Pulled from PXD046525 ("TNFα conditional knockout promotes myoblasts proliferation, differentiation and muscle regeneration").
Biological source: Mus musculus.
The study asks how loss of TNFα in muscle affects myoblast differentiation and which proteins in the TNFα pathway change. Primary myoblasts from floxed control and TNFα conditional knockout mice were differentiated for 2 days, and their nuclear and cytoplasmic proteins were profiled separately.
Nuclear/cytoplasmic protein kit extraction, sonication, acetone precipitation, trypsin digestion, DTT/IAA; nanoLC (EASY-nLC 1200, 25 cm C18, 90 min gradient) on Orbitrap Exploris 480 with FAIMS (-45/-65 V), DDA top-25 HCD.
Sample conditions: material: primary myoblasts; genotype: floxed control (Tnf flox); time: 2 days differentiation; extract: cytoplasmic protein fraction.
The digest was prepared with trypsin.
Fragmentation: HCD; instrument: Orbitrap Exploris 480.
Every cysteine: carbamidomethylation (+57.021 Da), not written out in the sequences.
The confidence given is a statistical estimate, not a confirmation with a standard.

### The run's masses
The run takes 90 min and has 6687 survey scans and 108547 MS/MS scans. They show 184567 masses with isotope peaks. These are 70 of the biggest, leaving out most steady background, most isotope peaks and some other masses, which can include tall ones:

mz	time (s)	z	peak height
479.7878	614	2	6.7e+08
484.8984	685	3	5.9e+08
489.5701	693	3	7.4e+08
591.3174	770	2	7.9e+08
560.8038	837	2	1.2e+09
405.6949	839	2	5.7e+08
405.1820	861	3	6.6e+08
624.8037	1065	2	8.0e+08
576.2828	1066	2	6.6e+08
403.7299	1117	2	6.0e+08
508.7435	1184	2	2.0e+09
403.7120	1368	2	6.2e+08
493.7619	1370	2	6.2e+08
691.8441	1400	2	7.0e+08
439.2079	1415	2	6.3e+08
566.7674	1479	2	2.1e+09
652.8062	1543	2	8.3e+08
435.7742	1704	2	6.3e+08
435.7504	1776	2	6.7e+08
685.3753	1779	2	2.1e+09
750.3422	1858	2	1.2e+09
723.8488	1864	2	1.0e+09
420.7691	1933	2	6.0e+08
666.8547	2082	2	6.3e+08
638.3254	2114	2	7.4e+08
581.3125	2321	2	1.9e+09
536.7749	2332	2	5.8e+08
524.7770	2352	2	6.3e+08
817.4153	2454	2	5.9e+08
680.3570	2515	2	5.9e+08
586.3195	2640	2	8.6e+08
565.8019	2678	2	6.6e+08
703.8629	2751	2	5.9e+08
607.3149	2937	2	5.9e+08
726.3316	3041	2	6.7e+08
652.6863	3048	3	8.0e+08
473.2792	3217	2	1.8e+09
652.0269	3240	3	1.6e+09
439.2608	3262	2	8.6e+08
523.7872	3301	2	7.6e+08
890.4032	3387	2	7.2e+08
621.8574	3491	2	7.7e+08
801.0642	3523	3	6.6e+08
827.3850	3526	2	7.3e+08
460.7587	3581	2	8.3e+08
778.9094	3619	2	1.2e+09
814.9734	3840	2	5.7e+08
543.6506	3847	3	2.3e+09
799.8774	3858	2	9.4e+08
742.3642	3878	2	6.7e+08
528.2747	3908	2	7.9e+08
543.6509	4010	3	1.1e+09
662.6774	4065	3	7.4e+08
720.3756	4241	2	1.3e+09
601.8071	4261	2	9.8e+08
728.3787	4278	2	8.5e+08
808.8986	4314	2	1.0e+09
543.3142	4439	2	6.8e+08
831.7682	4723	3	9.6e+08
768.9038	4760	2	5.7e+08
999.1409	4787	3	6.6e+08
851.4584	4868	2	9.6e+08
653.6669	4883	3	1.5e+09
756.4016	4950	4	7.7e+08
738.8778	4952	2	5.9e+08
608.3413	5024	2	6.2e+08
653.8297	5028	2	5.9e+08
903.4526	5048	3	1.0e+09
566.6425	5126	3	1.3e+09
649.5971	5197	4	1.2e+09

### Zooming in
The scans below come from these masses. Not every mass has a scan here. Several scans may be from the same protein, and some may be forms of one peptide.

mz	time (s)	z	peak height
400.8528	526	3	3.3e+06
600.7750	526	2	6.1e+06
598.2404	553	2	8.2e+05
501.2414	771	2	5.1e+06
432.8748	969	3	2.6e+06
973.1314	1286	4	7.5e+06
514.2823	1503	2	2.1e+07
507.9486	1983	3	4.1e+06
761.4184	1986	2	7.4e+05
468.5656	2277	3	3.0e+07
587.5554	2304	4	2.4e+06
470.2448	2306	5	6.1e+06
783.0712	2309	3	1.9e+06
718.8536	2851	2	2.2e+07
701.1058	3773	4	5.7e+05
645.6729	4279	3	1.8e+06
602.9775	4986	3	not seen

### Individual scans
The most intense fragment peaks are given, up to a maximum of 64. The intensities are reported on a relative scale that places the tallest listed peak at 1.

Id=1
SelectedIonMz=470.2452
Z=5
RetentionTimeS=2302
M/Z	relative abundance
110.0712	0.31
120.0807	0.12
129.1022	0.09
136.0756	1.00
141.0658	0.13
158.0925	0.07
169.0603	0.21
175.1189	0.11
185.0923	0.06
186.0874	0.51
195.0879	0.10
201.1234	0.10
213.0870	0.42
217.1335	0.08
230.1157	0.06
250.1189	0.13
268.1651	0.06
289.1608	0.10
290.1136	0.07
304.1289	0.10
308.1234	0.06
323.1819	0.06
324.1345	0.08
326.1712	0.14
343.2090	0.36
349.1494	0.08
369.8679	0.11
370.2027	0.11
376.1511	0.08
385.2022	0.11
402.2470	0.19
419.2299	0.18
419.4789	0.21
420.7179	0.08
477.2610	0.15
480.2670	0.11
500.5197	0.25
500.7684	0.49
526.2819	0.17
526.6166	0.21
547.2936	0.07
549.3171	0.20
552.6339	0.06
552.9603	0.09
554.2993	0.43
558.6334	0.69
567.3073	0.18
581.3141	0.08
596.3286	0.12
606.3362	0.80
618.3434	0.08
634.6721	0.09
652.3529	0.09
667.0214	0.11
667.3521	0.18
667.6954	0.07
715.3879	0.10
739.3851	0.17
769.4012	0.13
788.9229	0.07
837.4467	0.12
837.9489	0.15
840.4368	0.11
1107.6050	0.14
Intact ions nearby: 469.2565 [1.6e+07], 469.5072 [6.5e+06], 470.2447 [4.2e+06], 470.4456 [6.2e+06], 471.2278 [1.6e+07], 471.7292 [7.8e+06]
Ranked matches:
1. ANYPDLPFGHKPGITSATHPAR (prob. 0.99)
Source protein: Endosialin (Cd248, Q91V98)
What each peak is:
175.1189 → y1+
343.2090 → y3+
480.2670 → y4+
581.3141 → y5+
652.3529 → y6+
739.3851 → y7+
840.4368 → y8+
420.7179 → y8++
477.2610 → y9++
554.2993 → y11++
369.8679 → y11+++
618.3434 → y12++
715.3879 → y14++
788.9229 → y15++
526.2819 → y15+++
837.4467 → y16++
558.6334 → y16+++
596.3286 → y17+++
634.6721 → y18+++
667.0214 → y19+++
186.0874 → b2+
349.1494 → b3+
169.0603 → b2-NH3+
158.0925 → a2+
185.0923 → internal PD-CO
195.0879 → internal GH
213.0870 → internal PD
268.1651 → internal PGI
323.1819 → internal GHK
326.1712 → internal PDL
376.1511 → internal YPD
567.3073 → internal PFGHK
110.0712 → imm H
120.0807 → imm F
136.0756 → imm Y
370.2027 → y11+++ M+1
526.6166 → y15+++ M+1
667.3521 → y19+++ M+1
837.9489 → y16++ M+1

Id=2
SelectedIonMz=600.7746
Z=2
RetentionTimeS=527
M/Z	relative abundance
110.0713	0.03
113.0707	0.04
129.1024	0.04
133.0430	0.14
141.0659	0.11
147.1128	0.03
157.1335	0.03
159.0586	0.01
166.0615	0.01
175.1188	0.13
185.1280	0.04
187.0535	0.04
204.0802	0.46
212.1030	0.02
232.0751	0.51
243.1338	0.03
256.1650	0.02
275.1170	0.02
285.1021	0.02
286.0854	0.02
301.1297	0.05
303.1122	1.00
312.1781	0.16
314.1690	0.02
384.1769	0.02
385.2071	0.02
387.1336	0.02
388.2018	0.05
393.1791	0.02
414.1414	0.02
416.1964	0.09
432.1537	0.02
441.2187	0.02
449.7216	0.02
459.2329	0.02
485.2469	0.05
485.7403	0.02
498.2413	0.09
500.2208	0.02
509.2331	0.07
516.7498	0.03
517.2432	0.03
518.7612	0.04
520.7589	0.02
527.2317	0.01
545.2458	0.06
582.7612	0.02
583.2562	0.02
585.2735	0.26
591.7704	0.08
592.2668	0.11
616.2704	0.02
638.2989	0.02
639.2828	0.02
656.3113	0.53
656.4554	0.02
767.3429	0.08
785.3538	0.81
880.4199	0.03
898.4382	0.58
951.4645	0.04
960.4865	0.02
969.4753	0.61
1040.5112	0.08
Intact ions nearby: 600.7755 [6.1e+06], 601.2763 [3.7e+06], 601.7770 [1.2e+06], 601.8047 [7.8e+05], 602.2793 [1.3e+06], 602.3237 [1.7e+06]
Ranked matches:
1. CAALEASGEHR (prob. 0.99)
Source protein: Endosialin (Cd248, Q91V98)
What each peak is:
175.1188 → y1+
312.1781 → y2+
441.2187 → y3+
498.2413 → y4+
585.2735 → y5+
656.3113 → y6+
785.3538 → y7+
393.1791 → y7++
898.4382 → y8+
449.7216 → y8++
969.4753 → y9+
1040.5112 → y10+
520.7589 → y10++
232.0751 → b2+
303.1122 → b3+
416.1964 → b4+
616.2704 → b6+
638.2989 → y6-H2O+
639.2828 → y6-NH3+
767.3429 → y7-H2O+
384.1769 → y7-H2O++
880.4199 → y8-H2O+
951.4645 → y9-H2O+
285.1021 → b3-H2O+
527.2317 → b5-H2O+
133.0430 → a1+
204.0802 → a2+
275.1170 → a3+
388.2018 → a4+
591.7704 → precursor-H2O++
592.2668 → precursor-NH3++
157.1335 → internal AL-CO
185.1280 → internal AL
243.1338 → internal LE
256.1650 → internal AAL
314.1690 → internal ALE
385.2071 → internal AALE
110.0713 → imm H

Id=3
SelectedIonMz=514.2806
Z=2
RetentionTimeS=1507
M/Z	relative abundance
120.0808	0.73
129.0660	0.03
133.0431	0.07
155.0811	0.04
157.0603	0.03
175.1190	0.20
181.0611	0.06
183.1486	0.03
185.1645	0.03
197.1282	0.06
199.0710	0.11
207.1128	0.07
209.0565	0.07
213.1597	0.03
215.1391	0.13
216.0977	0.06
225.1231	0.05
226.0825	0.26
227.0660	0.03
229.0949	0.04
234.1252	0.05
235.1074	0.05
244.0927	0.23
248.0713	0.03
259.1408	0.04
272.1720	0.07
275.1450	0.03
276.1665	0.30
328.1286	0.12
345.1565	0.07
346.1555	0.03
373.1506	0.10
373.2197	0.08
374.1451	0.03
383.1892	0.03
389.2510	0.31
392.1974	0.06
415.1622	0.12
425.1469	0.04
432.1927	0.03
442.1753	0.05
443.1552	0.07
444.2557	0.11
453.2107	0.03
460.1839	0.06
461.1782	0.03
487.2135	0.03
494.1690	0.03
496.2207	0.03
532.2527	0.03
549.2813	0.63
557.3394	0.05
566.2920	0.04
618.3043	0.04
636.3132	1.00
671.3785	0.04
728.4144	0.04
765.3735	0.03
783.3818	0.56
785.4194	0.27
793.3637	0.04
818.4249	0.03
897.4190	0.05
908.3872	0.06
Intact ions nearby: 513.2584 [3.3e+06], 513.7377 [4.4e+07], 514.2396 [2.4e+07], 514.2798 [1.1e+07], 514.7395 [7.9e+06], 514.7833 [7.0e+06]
Ranked matches:
1. ELGGNLATPR (prob. 0.99)
Source protein: Endosialin (Cd248, Q91V98)
What each peak is:
175.1190 → y1+
272.1720 → y2+
373.2197 → y3+
444.2557 → y4+
557.3394 → y5+
671.3785 → y6+
785.4194 → y8+
225.1231 → b2-H2O+
453.2107 → b5-H2O+
566.2920 → b6-H2O+
215.1391 → a2+
Likely interfering peptide: ENFSCLTR/2 at m/z 513.74, with b2+ 244.0927, y2+ 276.1665, y3+ 389.2510, y4+ 549.2813, y5+ 636.3132, y6+ 783.3818, y7+ 897.4190

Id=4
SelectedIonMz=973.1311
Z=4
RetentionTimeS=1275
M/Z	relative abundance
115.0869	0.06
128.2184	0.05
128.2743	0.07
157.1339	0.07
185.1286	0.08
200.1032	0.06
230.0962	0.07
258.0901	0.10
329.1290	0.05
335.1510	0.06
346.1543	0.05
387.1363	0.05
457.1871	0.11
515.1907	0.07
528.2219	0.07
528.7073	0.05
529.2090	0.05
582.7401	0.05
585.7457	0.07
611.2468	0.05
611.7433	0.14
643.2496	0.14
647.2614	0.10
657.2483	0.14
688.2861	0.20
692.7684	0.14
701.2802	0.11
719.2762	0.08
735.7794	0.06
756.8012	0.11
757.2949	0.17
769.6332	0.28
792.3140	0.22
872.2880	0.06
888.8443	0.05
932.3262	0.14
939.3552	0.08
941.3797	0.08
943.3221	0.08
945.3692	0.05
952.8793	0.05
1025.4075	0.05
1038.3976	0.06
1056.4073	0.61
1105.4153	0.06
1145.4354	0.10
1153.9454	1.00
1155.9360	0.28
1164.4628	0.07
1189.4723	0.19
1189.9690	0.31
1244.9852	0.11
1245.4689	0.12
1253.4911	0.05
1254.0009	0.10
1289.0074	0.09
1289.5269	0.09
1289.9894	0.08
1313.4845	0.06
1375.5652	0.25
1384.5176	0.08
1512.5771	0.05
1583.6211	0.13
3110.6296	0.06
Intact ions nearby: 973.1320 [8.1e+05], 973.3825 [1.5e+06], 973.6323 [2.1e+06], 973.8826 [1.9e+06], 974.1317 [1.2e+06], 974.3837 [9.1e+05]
Ranked matches:
1. LAADGHSCEDPCAQAPCEQQCEPGGPQGYSCHCR (prob. 0.90)
Source protein: Endosialin (Cd248, Q91V98)
What each peak is:
335.1510 → y2+
719.2762 → y5+
939.3552 → y7+
1164.4628 → y9+
582.7401 → y9++
611.2468 → y10++
1375.5652 → y12+
688.2861 → y12++
1025.4075 → y17++
1105.4153 → y18++
1153.9454 → y19++
769.6332 → y19+++
1189.4723 → y20++
1253.4911 → y21++
1289.0074 → y22++
945.3692 → y24+++
185.1286 → b2+
941.3797 → b9+
1056.4073 → b10+
528.7073 → b10++
1313.4845 → b12+
657.2483 → b12++
1384.5176 → b13+
692.7684 → b13++
1512.5771 → b14+
756.8012 → b14++
1583.6211 → b15+
792.3140 → b15++
1145.4354 → y19-NH3++
1244.9852 → y21-NH3++
1038.3976 → b10-H2O+
157.1339 → a2+
200.1032 → internal AQ
230.0962 → internal PC-CO
258.0901 → internal PC
329.1290 → internal PCA
387.1363 → internal PCE
457.1871 → internal PCAQ
515.1907 → internal PCEQ
528.2219 → internal PCAQA
643.2496 → internal PCEQQ
529.2090 → b10++ M+1
1189.9690 → y20++ M+1
1254.0009 → y21++ M+1

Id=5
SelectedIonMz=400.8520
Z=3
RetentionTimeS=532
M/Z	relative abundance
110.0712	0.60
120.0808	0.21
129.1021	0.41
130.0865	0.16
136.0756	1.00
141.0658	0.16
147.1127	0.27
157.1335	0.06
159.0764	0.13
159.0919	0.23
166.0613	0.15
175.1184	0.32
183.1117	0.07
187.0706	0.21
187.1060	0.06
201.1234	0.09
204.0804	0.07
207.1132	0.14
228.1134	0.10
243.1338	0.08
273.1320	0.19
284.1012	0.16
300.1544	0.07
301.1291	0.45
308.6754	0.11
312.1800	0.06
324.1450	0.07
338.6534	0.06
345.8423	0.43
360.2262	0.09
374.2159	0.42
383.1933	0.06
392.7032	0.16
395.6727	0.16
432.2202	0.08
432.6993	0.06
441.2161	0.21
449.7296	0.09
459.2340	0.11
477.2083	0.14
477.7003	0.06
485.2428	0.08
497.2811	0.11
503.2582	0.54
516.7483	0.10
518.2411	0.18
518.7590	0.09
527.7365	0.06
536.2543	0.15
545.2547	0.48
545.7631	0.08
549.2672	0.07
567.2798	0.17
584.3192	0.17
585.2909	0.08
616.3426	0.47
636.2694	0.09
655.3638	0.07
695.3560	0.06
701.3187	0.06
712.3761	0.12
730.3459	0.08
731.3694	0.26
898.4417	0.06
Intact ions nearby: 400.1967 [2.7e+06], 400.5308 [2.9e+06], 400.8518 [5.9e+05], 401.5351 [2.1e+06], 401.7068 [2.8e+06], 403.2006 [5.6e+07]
Same neutral mass as scan 2, at another charge and at about the same time. The peaks in common include that scan's y1+, y2+, y3+, y8+ and y8++.
Ranked matches:
1. CAALEASGEHR (prob. 0.90)
Source protein: Endosialin (Cd248, Q91V98)
What each peak is:
175.1184 → y1+
312.1800 → y2+
441.2161 → y3+
898.4417 → y8+
449.7296 → y8++
300.1544 → y8+++
485.2428 → y9++
204.0804 → a2+
110.0712 → imm H
Likely interfering peptide: YHWQSHNVK/3 at m/z 400.20, with y1+ 147.1127, b2+ 301.1291, y3+ 360.2262, y4+ 497.2811, y5+ 584.3192, y6+ 712.3761

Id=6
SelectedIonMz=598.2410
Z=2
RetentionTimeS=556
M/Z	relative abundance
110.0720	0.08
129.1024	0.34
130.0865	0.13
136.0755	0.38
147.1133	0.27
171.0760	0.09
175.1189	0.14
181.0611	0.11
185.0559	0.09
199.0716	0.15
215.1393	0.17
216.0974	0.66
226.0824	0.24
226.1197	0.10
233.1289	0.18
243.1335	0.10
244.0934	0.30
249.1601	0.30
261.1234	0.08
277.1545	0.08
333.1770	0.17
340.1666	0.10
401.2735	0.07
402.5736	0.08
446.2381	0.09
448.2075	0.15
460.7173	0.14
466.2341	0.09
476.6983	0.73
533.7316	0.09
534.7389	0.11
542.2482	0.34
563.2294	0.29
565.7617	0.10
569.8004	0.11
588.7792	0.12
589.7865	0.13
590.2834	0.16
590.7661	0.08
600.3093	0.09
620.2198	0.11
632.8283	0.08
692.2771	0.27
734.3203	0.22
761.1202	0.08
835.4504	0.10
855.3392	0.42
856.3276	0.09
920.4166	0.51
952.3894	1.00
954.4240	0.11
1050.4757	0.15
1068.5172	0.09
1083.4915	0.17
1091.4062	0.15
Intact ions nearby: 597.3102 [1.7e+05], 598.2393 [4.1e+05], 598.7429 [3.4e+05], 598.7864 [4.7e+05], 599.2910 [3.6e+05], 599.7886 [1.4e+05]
Ranked matches:
1. NEPYEN(+0.98)DGEK (prob. 0.99)
Source protein: Phosphatidylinositol transfer protein beta isoform (Pitpnb, P53811)
What each peak is:
147.1133 → y1+
333.1770 → y3+
448.2075 → y4+
563.2294 → y5+
692.2771 → y6+
855.3392 → y7+
952.3894 → y8+
476.6983 → y8++
244.0934 → b2+
129.1024 → y1-H2O+
130.0865 → y1-NH3+
226.0824 → b2-H2O+
216.0974 → a2+
233.1289 → internal PY-CO
261.1234 → internal PY
620.2198 → internal PYEN(+0.98)D
136.0755 → imm Y

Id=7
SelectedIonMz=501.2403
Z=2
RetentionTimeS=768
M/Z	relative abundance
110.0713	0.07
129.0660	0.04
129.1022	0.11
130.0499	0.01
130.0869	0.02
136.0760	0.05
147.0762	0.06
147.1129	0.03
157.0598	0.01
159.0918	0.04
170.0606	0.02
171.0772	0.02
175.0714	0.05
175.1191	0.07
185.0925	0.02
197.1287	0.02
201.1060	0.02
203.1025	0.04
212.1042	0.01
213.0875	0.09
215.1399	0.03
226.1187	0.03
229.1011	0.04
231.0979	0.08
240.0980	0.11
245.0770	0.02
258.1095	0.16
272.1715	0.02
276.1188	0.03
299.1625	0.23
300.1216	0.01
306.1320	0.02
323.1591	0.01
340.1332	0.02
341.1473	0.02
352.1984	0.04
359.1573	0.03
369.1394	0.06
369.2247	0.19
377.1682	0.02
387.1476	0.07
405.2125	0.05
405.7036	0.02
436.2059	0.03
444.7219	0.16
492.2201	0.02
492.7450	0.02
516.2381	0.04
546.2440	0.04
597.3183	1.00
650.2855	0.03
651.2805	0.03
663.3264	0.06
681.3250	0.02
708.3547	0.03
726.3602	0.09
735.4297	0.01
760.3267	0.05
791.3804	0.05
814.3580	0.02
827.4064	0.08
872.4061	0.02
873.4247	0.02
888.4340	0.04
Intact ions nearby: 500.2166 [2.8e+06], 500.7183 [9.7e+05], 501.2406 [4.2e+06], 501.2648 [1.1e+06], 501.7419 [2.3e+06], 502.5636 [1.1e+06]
Ranked matches:
1. SSTEPMPPR (prob. 0.99)
Source protein: Endosialin (Cd248, Q91V98)
What each peak is:
175.1191 → y1+
272.1715 → y2+
369.2247 → y3+
597.3183 → y5+
299.1625 → y5++
726.3602 → y6+
827.4064 → y7+
175.0714 → b2+
276.1188 → b3+
352.1984 → y3-NH3+
708.3547 → y6-H2O+
157.0598 → b2-H2O+
258.1095 → b3-H2O+
387.1476 → b4-H2O+
147.0762 → a2+
201.1060 → internal PM-CO
203.1025 → internal TE-CO
213.0875 → internal TE-H2O
229.1011 → internal PM
231.0979 → internal TE

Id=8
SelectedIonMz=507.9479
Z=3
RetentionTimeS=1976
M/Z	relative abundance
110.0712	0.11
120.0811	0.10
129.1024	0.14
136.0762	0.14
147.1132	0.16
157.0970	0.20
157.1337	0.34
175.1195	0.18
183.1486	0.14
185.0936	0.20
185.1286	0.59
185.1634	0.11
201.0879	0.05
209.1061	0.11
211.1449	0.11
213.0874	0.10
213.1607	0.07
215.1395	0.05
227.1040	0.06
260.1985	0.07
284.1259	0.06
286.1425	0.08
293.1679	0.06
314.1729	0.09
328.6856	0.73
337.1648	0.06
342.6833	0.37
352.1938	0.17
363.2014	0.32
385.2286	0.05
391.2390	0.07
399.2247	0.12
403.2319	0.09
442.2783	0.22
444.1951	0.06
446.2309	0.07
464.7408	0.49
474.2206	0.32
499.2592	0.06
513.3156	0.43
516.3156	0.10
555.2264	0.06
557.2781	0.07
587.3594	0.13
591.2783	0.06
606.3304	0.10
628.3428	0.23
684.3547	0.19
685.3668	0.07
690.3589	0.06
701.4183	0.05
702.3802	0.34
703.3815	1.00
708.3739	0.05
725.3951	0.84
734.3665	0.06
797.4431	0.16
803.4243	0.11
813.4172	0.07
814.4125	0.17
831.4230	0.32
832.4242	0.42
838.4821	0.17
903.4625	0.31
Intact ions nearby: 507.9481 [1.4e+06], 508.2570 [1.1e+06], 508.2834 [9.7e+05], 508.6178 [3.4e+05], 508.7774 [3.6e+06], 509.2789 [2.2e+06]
Ranked matches:
1. AHQHPLLPDAPGIR (prob. 0.99)
Source protein: Endosialin (Cd248, Q91V98)
What each peak is:
175.1195 → y1+
442.2783 → y4+
513.3156 → y5+
628.3428 → y6+
725.3951 → y7+
363.2014 → y7++
838.4821 → y8+
209.1061 → b2+
337.1648 → b3+
474.2206 → b4+
286.1425 → b5++
684.3547 → b6+
342.6833 → b6++
797.4431 → b7+
399.2247 → b7++
708.3739 → y7-NH3+
284.1259 → internal PDA
110.0712 → imm H

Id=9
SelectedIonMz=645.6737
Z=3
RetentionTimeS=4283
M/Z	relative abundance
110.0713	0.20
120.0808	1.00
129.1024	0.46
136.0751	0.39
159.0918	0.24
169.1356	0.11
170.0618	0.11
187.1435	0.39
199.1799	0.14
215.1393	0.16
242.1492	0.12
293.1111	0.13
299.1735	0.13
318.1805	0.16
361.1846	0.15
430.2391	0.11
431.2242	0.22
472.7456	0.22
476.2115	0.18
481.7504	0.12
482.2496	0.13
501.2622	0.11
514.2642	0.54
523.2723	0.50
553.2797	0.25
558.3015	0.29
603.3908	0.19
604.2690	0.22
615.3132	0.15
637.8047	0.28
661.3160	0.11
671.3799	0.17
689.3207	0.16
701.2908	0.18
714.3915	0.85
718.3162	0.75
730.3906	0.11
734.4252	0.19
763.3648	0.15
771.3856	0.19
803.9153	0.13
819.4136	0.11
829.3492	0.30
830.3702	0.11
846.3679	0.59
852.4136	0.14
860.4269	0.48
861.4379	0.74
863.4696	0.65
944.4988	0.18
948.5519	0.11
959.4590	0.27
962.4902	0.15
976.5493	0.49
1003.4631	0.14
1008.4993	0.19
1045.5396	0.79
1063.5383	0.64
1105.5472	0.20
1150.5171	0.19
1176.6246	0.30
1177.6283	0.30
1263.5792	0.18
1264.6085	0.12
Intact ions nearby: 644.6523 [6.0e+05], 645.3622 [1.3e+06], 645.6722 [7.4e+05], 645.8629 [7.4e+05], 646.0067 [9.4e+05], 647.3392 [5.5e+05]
Ranked matches:
1. KVLYVMELLQNQDEGR (prob. 0.99)
Source protein: Enhancer of mRNA-decapping protein 4 (Edc4, Q3UJB9)
What each peak is:
361.1846 → y3+
476.2115 → y4+
604.2690 → y5+
718.3162 → y6+
846.3679 → y7+
959.4590 → y8+
603.3908 → b5+
734.4252 → b6+
863.4696 → b7+
976.5493 → b8+
730.3906 → b12++
701.2908 → y6-NH3+
829.3492 → y7-NH3+
136.0751 → imm Y

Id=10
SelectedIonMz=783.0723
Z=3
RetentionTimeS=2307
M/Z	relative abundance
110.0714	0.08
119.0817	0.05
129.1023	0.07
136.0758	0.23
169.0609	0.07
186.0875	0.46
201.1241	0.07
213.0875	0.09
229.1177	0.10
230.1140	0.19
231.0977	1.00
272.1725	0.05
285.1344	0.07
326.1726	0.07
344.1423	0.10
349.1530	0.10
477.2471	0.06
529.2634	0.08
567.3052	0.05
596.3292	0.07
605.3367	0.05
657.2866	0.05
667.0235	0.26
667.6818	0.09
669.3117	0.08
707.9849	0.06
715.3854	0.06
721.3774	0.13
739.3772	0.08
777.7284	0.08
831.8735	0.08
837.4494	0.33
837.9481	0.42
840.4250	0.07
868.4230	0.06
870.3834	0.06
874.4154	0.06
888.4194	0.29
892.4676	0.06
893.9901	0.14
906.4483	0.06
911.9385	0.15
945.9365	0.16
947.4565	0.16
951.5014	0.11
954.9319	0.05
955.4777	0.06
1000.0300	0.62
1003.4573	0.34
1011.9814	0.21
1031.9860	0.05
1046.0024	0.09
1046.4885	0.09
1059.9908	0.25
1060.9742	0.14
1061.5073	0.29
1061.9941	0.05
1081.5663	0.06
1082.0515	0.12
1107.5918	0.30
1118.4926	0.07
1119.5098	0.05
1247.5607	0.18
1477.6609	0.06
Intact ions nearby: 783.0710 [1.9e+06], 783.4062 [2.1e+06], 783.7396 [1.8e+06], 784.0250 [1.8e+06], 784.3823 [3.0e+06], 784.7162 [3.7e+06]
The same neutral mass as scan 1, in a different charge state and at about the same time. Recurring here: scan 1's b2+, b3+, y7+, y8+, y14++, y16++ and y19+++.
Ranked matches:
1. ANYPDLPFGHKPGITSATHPAR (prob. 0.90)
Source protein: Endosialin (Cd248, Q91V98)
What each peak is:
739.3772 → y7+
840.4250 → y8+
1107.5918 → y11+
715.3854 → y14++
837.4494 → y16++
893.9901 → y17++
951.5014 → y18++
1000.0300 → y19++
667.0235 → y19+++
1081.5663 → y20++
186.0875 → b2+
349.1530 → b3+
721.3774 → y7-H2O+
169.0609 → b2-NH3+
657.2866 → b6-NH3+
326.1726 → internal PDL
567.3052 → internal PFGHK
110.0714 → imm H
136.0758 → imm Y
837.9481 → y16++ M+1

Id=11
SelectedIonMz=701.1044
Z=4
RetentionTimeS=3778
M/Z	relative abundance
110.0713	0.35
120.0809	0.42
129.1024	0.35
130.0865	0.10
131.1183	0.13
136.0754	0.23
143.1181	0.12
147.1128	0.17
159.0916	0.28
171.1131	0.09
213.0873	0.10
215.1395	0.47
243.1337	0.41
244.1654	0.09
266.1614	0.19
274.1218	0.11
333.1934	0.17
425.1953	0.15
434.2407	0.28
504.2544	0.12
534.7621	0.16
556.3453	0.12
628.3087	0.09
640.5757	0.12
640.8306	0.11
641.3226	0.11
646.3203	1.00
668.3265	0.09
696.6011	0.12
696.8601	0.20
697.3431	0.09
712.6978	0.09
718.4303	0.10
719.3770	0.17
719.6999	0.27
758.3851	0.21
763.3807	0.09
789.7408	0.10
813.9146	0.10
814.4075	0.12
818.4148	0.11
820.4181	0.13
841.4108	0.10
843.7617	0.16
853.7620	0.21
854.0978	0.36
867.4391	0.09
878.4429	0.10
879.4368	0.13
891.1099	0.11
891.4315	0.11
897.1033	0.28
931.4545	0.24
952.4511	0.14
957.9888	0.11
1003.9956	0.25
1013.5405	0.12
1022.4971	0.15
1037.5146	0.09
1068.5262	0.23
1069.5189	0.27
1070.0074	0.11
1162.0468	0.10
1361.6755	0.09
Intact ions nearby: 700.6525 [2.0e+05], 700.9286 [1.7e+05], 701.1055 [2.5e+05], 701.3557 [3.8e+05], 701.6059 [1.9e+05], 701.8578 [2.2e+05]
Ranked matches:
1. IETWHKPDLGTLENVHGLDPN(+0.98)TWK (prob. 0.90)
Source protein: Phosphatidylinositol transfer protein beta isoform (Pitpnb, P53811)
What each peak is:
147.1128 → y1+
333.1934 → y2+
434.2407 → y3+
646.3203 → y5+
931.4545 → y8+
1068.5262 → y9+
534.7621 → y9++
641.3226 → y11++
841.4108 → y15++
1003.9956 → y18++
853.7620 → y22+++
640.5757 → y22++++
243.1337 → b2+
504.2544 → b8++
867.4391 → b15++
719.3770 → b19+++
129.1024 → y1-H2O+
130.0865 → y1-NH3+
628.3087 → y5-H2O+
1069.5189 → b19-H2O++
215.1395 → a2+
696.6011 → precursor-H2O++++
143.1181 → internal LG-CO
171.1131 → internal LG
213.0873 → internal PD
266.1614 → internal HK
425.1953 → internal TWH
110.0713 → imm H
159.0916 → imm W
640.8306 → y22++++ M+1
854.0978 → y22+++ M+1

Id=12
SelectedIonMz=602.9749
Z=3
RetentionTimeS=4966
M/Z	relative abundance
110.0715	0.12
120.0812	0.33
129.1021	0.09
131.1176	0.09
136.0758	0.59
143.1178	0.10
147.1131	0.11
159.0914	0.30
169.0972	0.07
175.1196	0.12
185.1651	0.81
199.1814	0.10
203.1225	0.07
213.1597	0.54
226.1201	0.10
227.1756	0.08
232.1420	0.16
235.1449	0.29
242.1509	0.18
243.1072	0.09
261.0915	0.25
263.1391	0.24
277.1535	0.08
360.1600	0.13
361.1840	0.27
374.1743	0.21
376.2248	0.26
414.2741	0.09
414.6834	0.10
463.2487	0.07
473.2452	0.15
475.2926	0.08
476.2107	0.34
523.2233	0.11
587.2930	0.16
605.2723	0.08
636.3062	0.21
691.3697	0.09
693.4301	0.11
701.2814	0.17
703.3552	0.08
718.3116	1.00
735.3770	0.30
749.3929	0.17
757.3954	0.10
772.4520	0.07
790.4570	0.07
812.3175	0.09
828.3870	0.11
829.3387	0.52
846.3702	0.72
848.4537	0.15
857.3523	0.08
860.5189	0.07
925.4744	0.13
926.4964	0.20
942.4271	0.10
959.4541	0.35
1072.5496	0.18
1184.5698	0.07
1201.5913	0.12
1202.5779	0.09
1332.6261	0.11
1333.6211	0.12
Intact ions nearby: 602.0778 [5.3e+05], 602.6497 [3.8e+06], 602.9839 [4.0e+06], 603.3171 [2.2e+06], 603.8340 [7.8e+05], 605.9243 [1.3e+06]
Relative to scan 9, this peptide measures about 128.10 Da lighter. Shared peaks include that scan's y3+, y4+, y6+, y7+ and y8+. Moved by the same mass: scan 9's b5+ to 475.2926 (b4+ here), b7+ to 735.3770 (b6+ here), b8+ to 848.4537 (b7+ here).
Ranked matches:
1. VLYVMELLQNQDEGR (prob. 0.99)
Source protein: Enhancer of mRNA-decapping protein 4 (Edc4, Q3UJB9)
What each peak is:
175.1196 → y1+
232.1420 → y2+
361.1840 → y3+
476.2107 → y4+
718.3116 → y6+
846.3702 → y7+
959.4541 → y8+
1072.5496 → y9+
1201.5913 → y10+
1332.6261 → y11+
213.1597 → b2+
376.2248 → b3+
475.2926 → b4+
735.3770 → b6+
848.4537 → b7+
701.2814 → y6-NH3+
829.3387 → y7-NH3+
414.6834 → y7-H2O++
942.4271 → y8-NH3+
1184.5698 → y10-NH3+
185.1651 → a2+
199.1814 → internal LL-CO
227.1756 → internal LL
235.1449 → internal YV-CO
242.1509 → internal LQ
243.1072 → internal QN
261.0915 → internal ME
263.1391 → internal YV
277.1535 → internal LY
360.1600 → internal VME
374.1743 → internal MEL
473.2452 → internal VMEL
523.2233 → internal YVME
136.0758 → imm Y
1333.6211 → y11+ M+1

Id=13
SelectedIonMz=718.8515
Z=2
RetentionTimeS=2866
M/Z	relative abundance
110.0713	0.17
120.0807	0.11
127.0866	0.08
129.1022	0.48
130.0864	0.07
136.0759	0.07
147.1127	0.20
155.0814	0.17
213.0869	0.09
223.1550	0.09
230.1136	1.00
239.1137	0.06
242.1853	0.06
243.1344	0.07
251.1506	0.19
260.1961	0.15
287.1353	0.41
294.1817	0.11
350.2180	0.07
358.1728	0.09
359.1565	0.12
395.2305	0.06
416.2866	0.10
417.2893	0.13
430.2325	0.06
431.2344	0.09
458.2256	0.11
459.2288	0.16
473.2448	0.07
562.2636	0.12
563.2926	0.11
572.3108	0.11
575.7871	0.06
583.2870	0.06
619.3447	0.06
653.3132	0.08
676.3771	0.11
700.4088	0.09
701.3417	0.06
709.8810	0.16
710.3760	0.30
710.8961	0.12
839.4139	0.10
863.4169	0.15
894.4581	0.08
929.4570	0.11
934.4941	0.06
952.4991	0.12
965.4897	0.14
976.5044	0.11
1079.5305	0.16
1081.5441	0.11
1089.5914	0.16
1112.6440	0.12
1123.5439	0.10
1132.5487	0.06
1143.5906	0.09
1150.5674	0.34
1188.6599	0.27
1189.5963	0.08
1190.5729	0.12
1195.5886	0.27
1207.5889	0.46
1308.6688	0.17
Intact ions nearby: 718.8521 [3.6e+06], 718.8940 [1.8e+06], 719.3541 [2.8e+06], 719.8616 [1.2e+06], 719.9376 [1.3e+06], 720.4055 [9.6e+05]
Ranked matches: no reliable match
A peptide near this m/z would explain some peaks: KLNELESDLTFK/2 at m/z 718.89, with y1+ 147.1127, b2+ 242.1853, y2+ 294.1817, y3+ 395.2305, y6+ 710.3760, y7+ 839.4139, b8+ 929.4570, y8+ 952.4991, y9+ 1081.5441, b10+ 1143.5906, y10+ 1195.5886, y11+ 1308.6688

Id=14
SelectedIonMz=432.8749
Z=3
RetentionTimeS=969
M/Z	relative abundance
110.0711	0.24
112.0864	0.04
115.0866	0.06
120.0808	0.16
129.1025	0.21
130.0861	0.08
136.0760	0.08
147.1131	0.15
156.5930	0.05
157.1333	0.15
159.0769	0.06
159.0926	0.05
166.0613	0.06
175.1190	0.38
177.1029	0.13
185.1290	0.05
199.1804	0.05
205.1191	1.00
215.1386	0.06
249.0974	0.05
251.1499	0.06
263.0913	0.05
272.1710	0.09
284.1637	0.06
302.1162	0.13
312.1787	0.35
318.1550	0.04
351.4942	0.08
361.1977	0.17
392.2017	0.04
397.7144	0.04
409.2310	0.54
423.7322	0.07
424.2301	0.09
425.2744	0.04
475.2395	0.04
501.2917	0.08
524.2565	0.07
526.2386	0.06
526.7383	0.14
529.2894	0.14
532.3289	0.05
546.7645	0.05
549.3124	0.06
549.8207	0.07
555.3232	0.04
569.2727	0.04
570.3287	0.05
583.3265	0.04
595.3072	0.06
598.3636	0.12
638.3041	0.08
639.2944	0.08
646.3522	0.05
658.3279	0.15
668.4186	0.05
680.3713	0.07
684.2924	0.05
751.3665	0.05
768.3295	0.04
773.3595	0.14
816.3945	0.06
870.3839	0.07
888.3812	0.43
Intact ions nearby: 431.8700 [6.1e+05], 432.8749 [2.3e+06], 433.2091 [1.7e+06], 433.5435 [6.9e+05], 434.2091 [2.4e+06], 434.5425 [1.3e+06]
Ranked matches:
1. GFRPAEDDPHR (prob. 0.99)
Source protein: Endosialin (Cd248, Q91V98)
What each peak is:
175.1190 → y1+
312.1787 → y2+
156.5930 → y2++
409.2310 → y3+
205.1191 → y3++
524.2565 → y4+
768.3295 → y6+
546.7645 → y9++
361.1977 → b3+
529.2894 → b5+
658.3279 → b6+
773.3595 → b7+
888.3812 → b8+
392.2017 → y3-NH3+
870.3839 → b8-H2O+
177.1029 → a2+
501.2917 → a5+
110.0711 → imm H
112.0864 → imm R-NH3
120.0808 → imm F

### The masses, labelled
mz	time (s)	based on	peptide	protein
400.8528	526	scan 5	CAALEASGEHR	Cd248
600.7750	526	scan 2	CAALEASGEHR	Cd248
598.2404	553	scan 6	NEPYEN(+0.98)DGEK	Pitpnb
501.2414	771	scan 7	SSTEPMPPR	Cd248
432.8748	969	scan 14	GFRPAEDDPHR	Cd248
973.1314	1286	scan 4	LAADGHSCEDPCAQAPCEQQCEPGGPQGYSCHCR	Cd248
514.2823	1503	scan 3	ELGGNLATPR	Cd248
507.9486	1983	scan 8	AHQHPLLPDAPGIR	Cd248
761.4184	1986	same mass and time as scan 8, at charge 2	AHQHPLLPDAPGIR	Cd248
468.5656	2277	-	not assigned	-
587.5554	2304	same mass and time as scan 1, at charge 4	ANYPDLPFGHKPGITSATHPAR	Cd248
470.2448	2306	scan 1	ANYPDLPFGHKPGITSATHPAR	Cd248
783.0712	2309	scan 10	ANYPDLPFGHKPGITSATHPAR	Cd248
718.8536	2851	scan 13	not assigned	-
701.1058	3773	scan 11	IETWHKPDLGTLENVHGLDPN(+0.98)TWK	Pitpnb
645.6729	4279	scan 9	KVLYVMELLQNQDEGR	Edc4
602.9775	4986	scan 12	VLYVMELLQNQDEGR	Edc4

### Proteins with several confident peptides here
- Scans 1, 2, 3, 4, 5, 7, 8, 10 and 14: 7 peptides of Endosialin (Cd248, Q91V98). These scans cover residues 53-62, 131-141, 264-297, 299-309, 503-524, 574-587 and 744-752 of its 765 residues.
- Scans 6 and 11: 2 peptides of Phosphatidylinositol transfer protein beta isoform (Pitpnb, P53811). These scans cover residues 45-54 and 111-134 of its 271 residues.
- Scans 9 and 12: 2 peptides of Enhancer of mRNA-decapping protein 4 (Edc4, Q3UJB9). These scans cover residues 429-444 of its 1406 residues.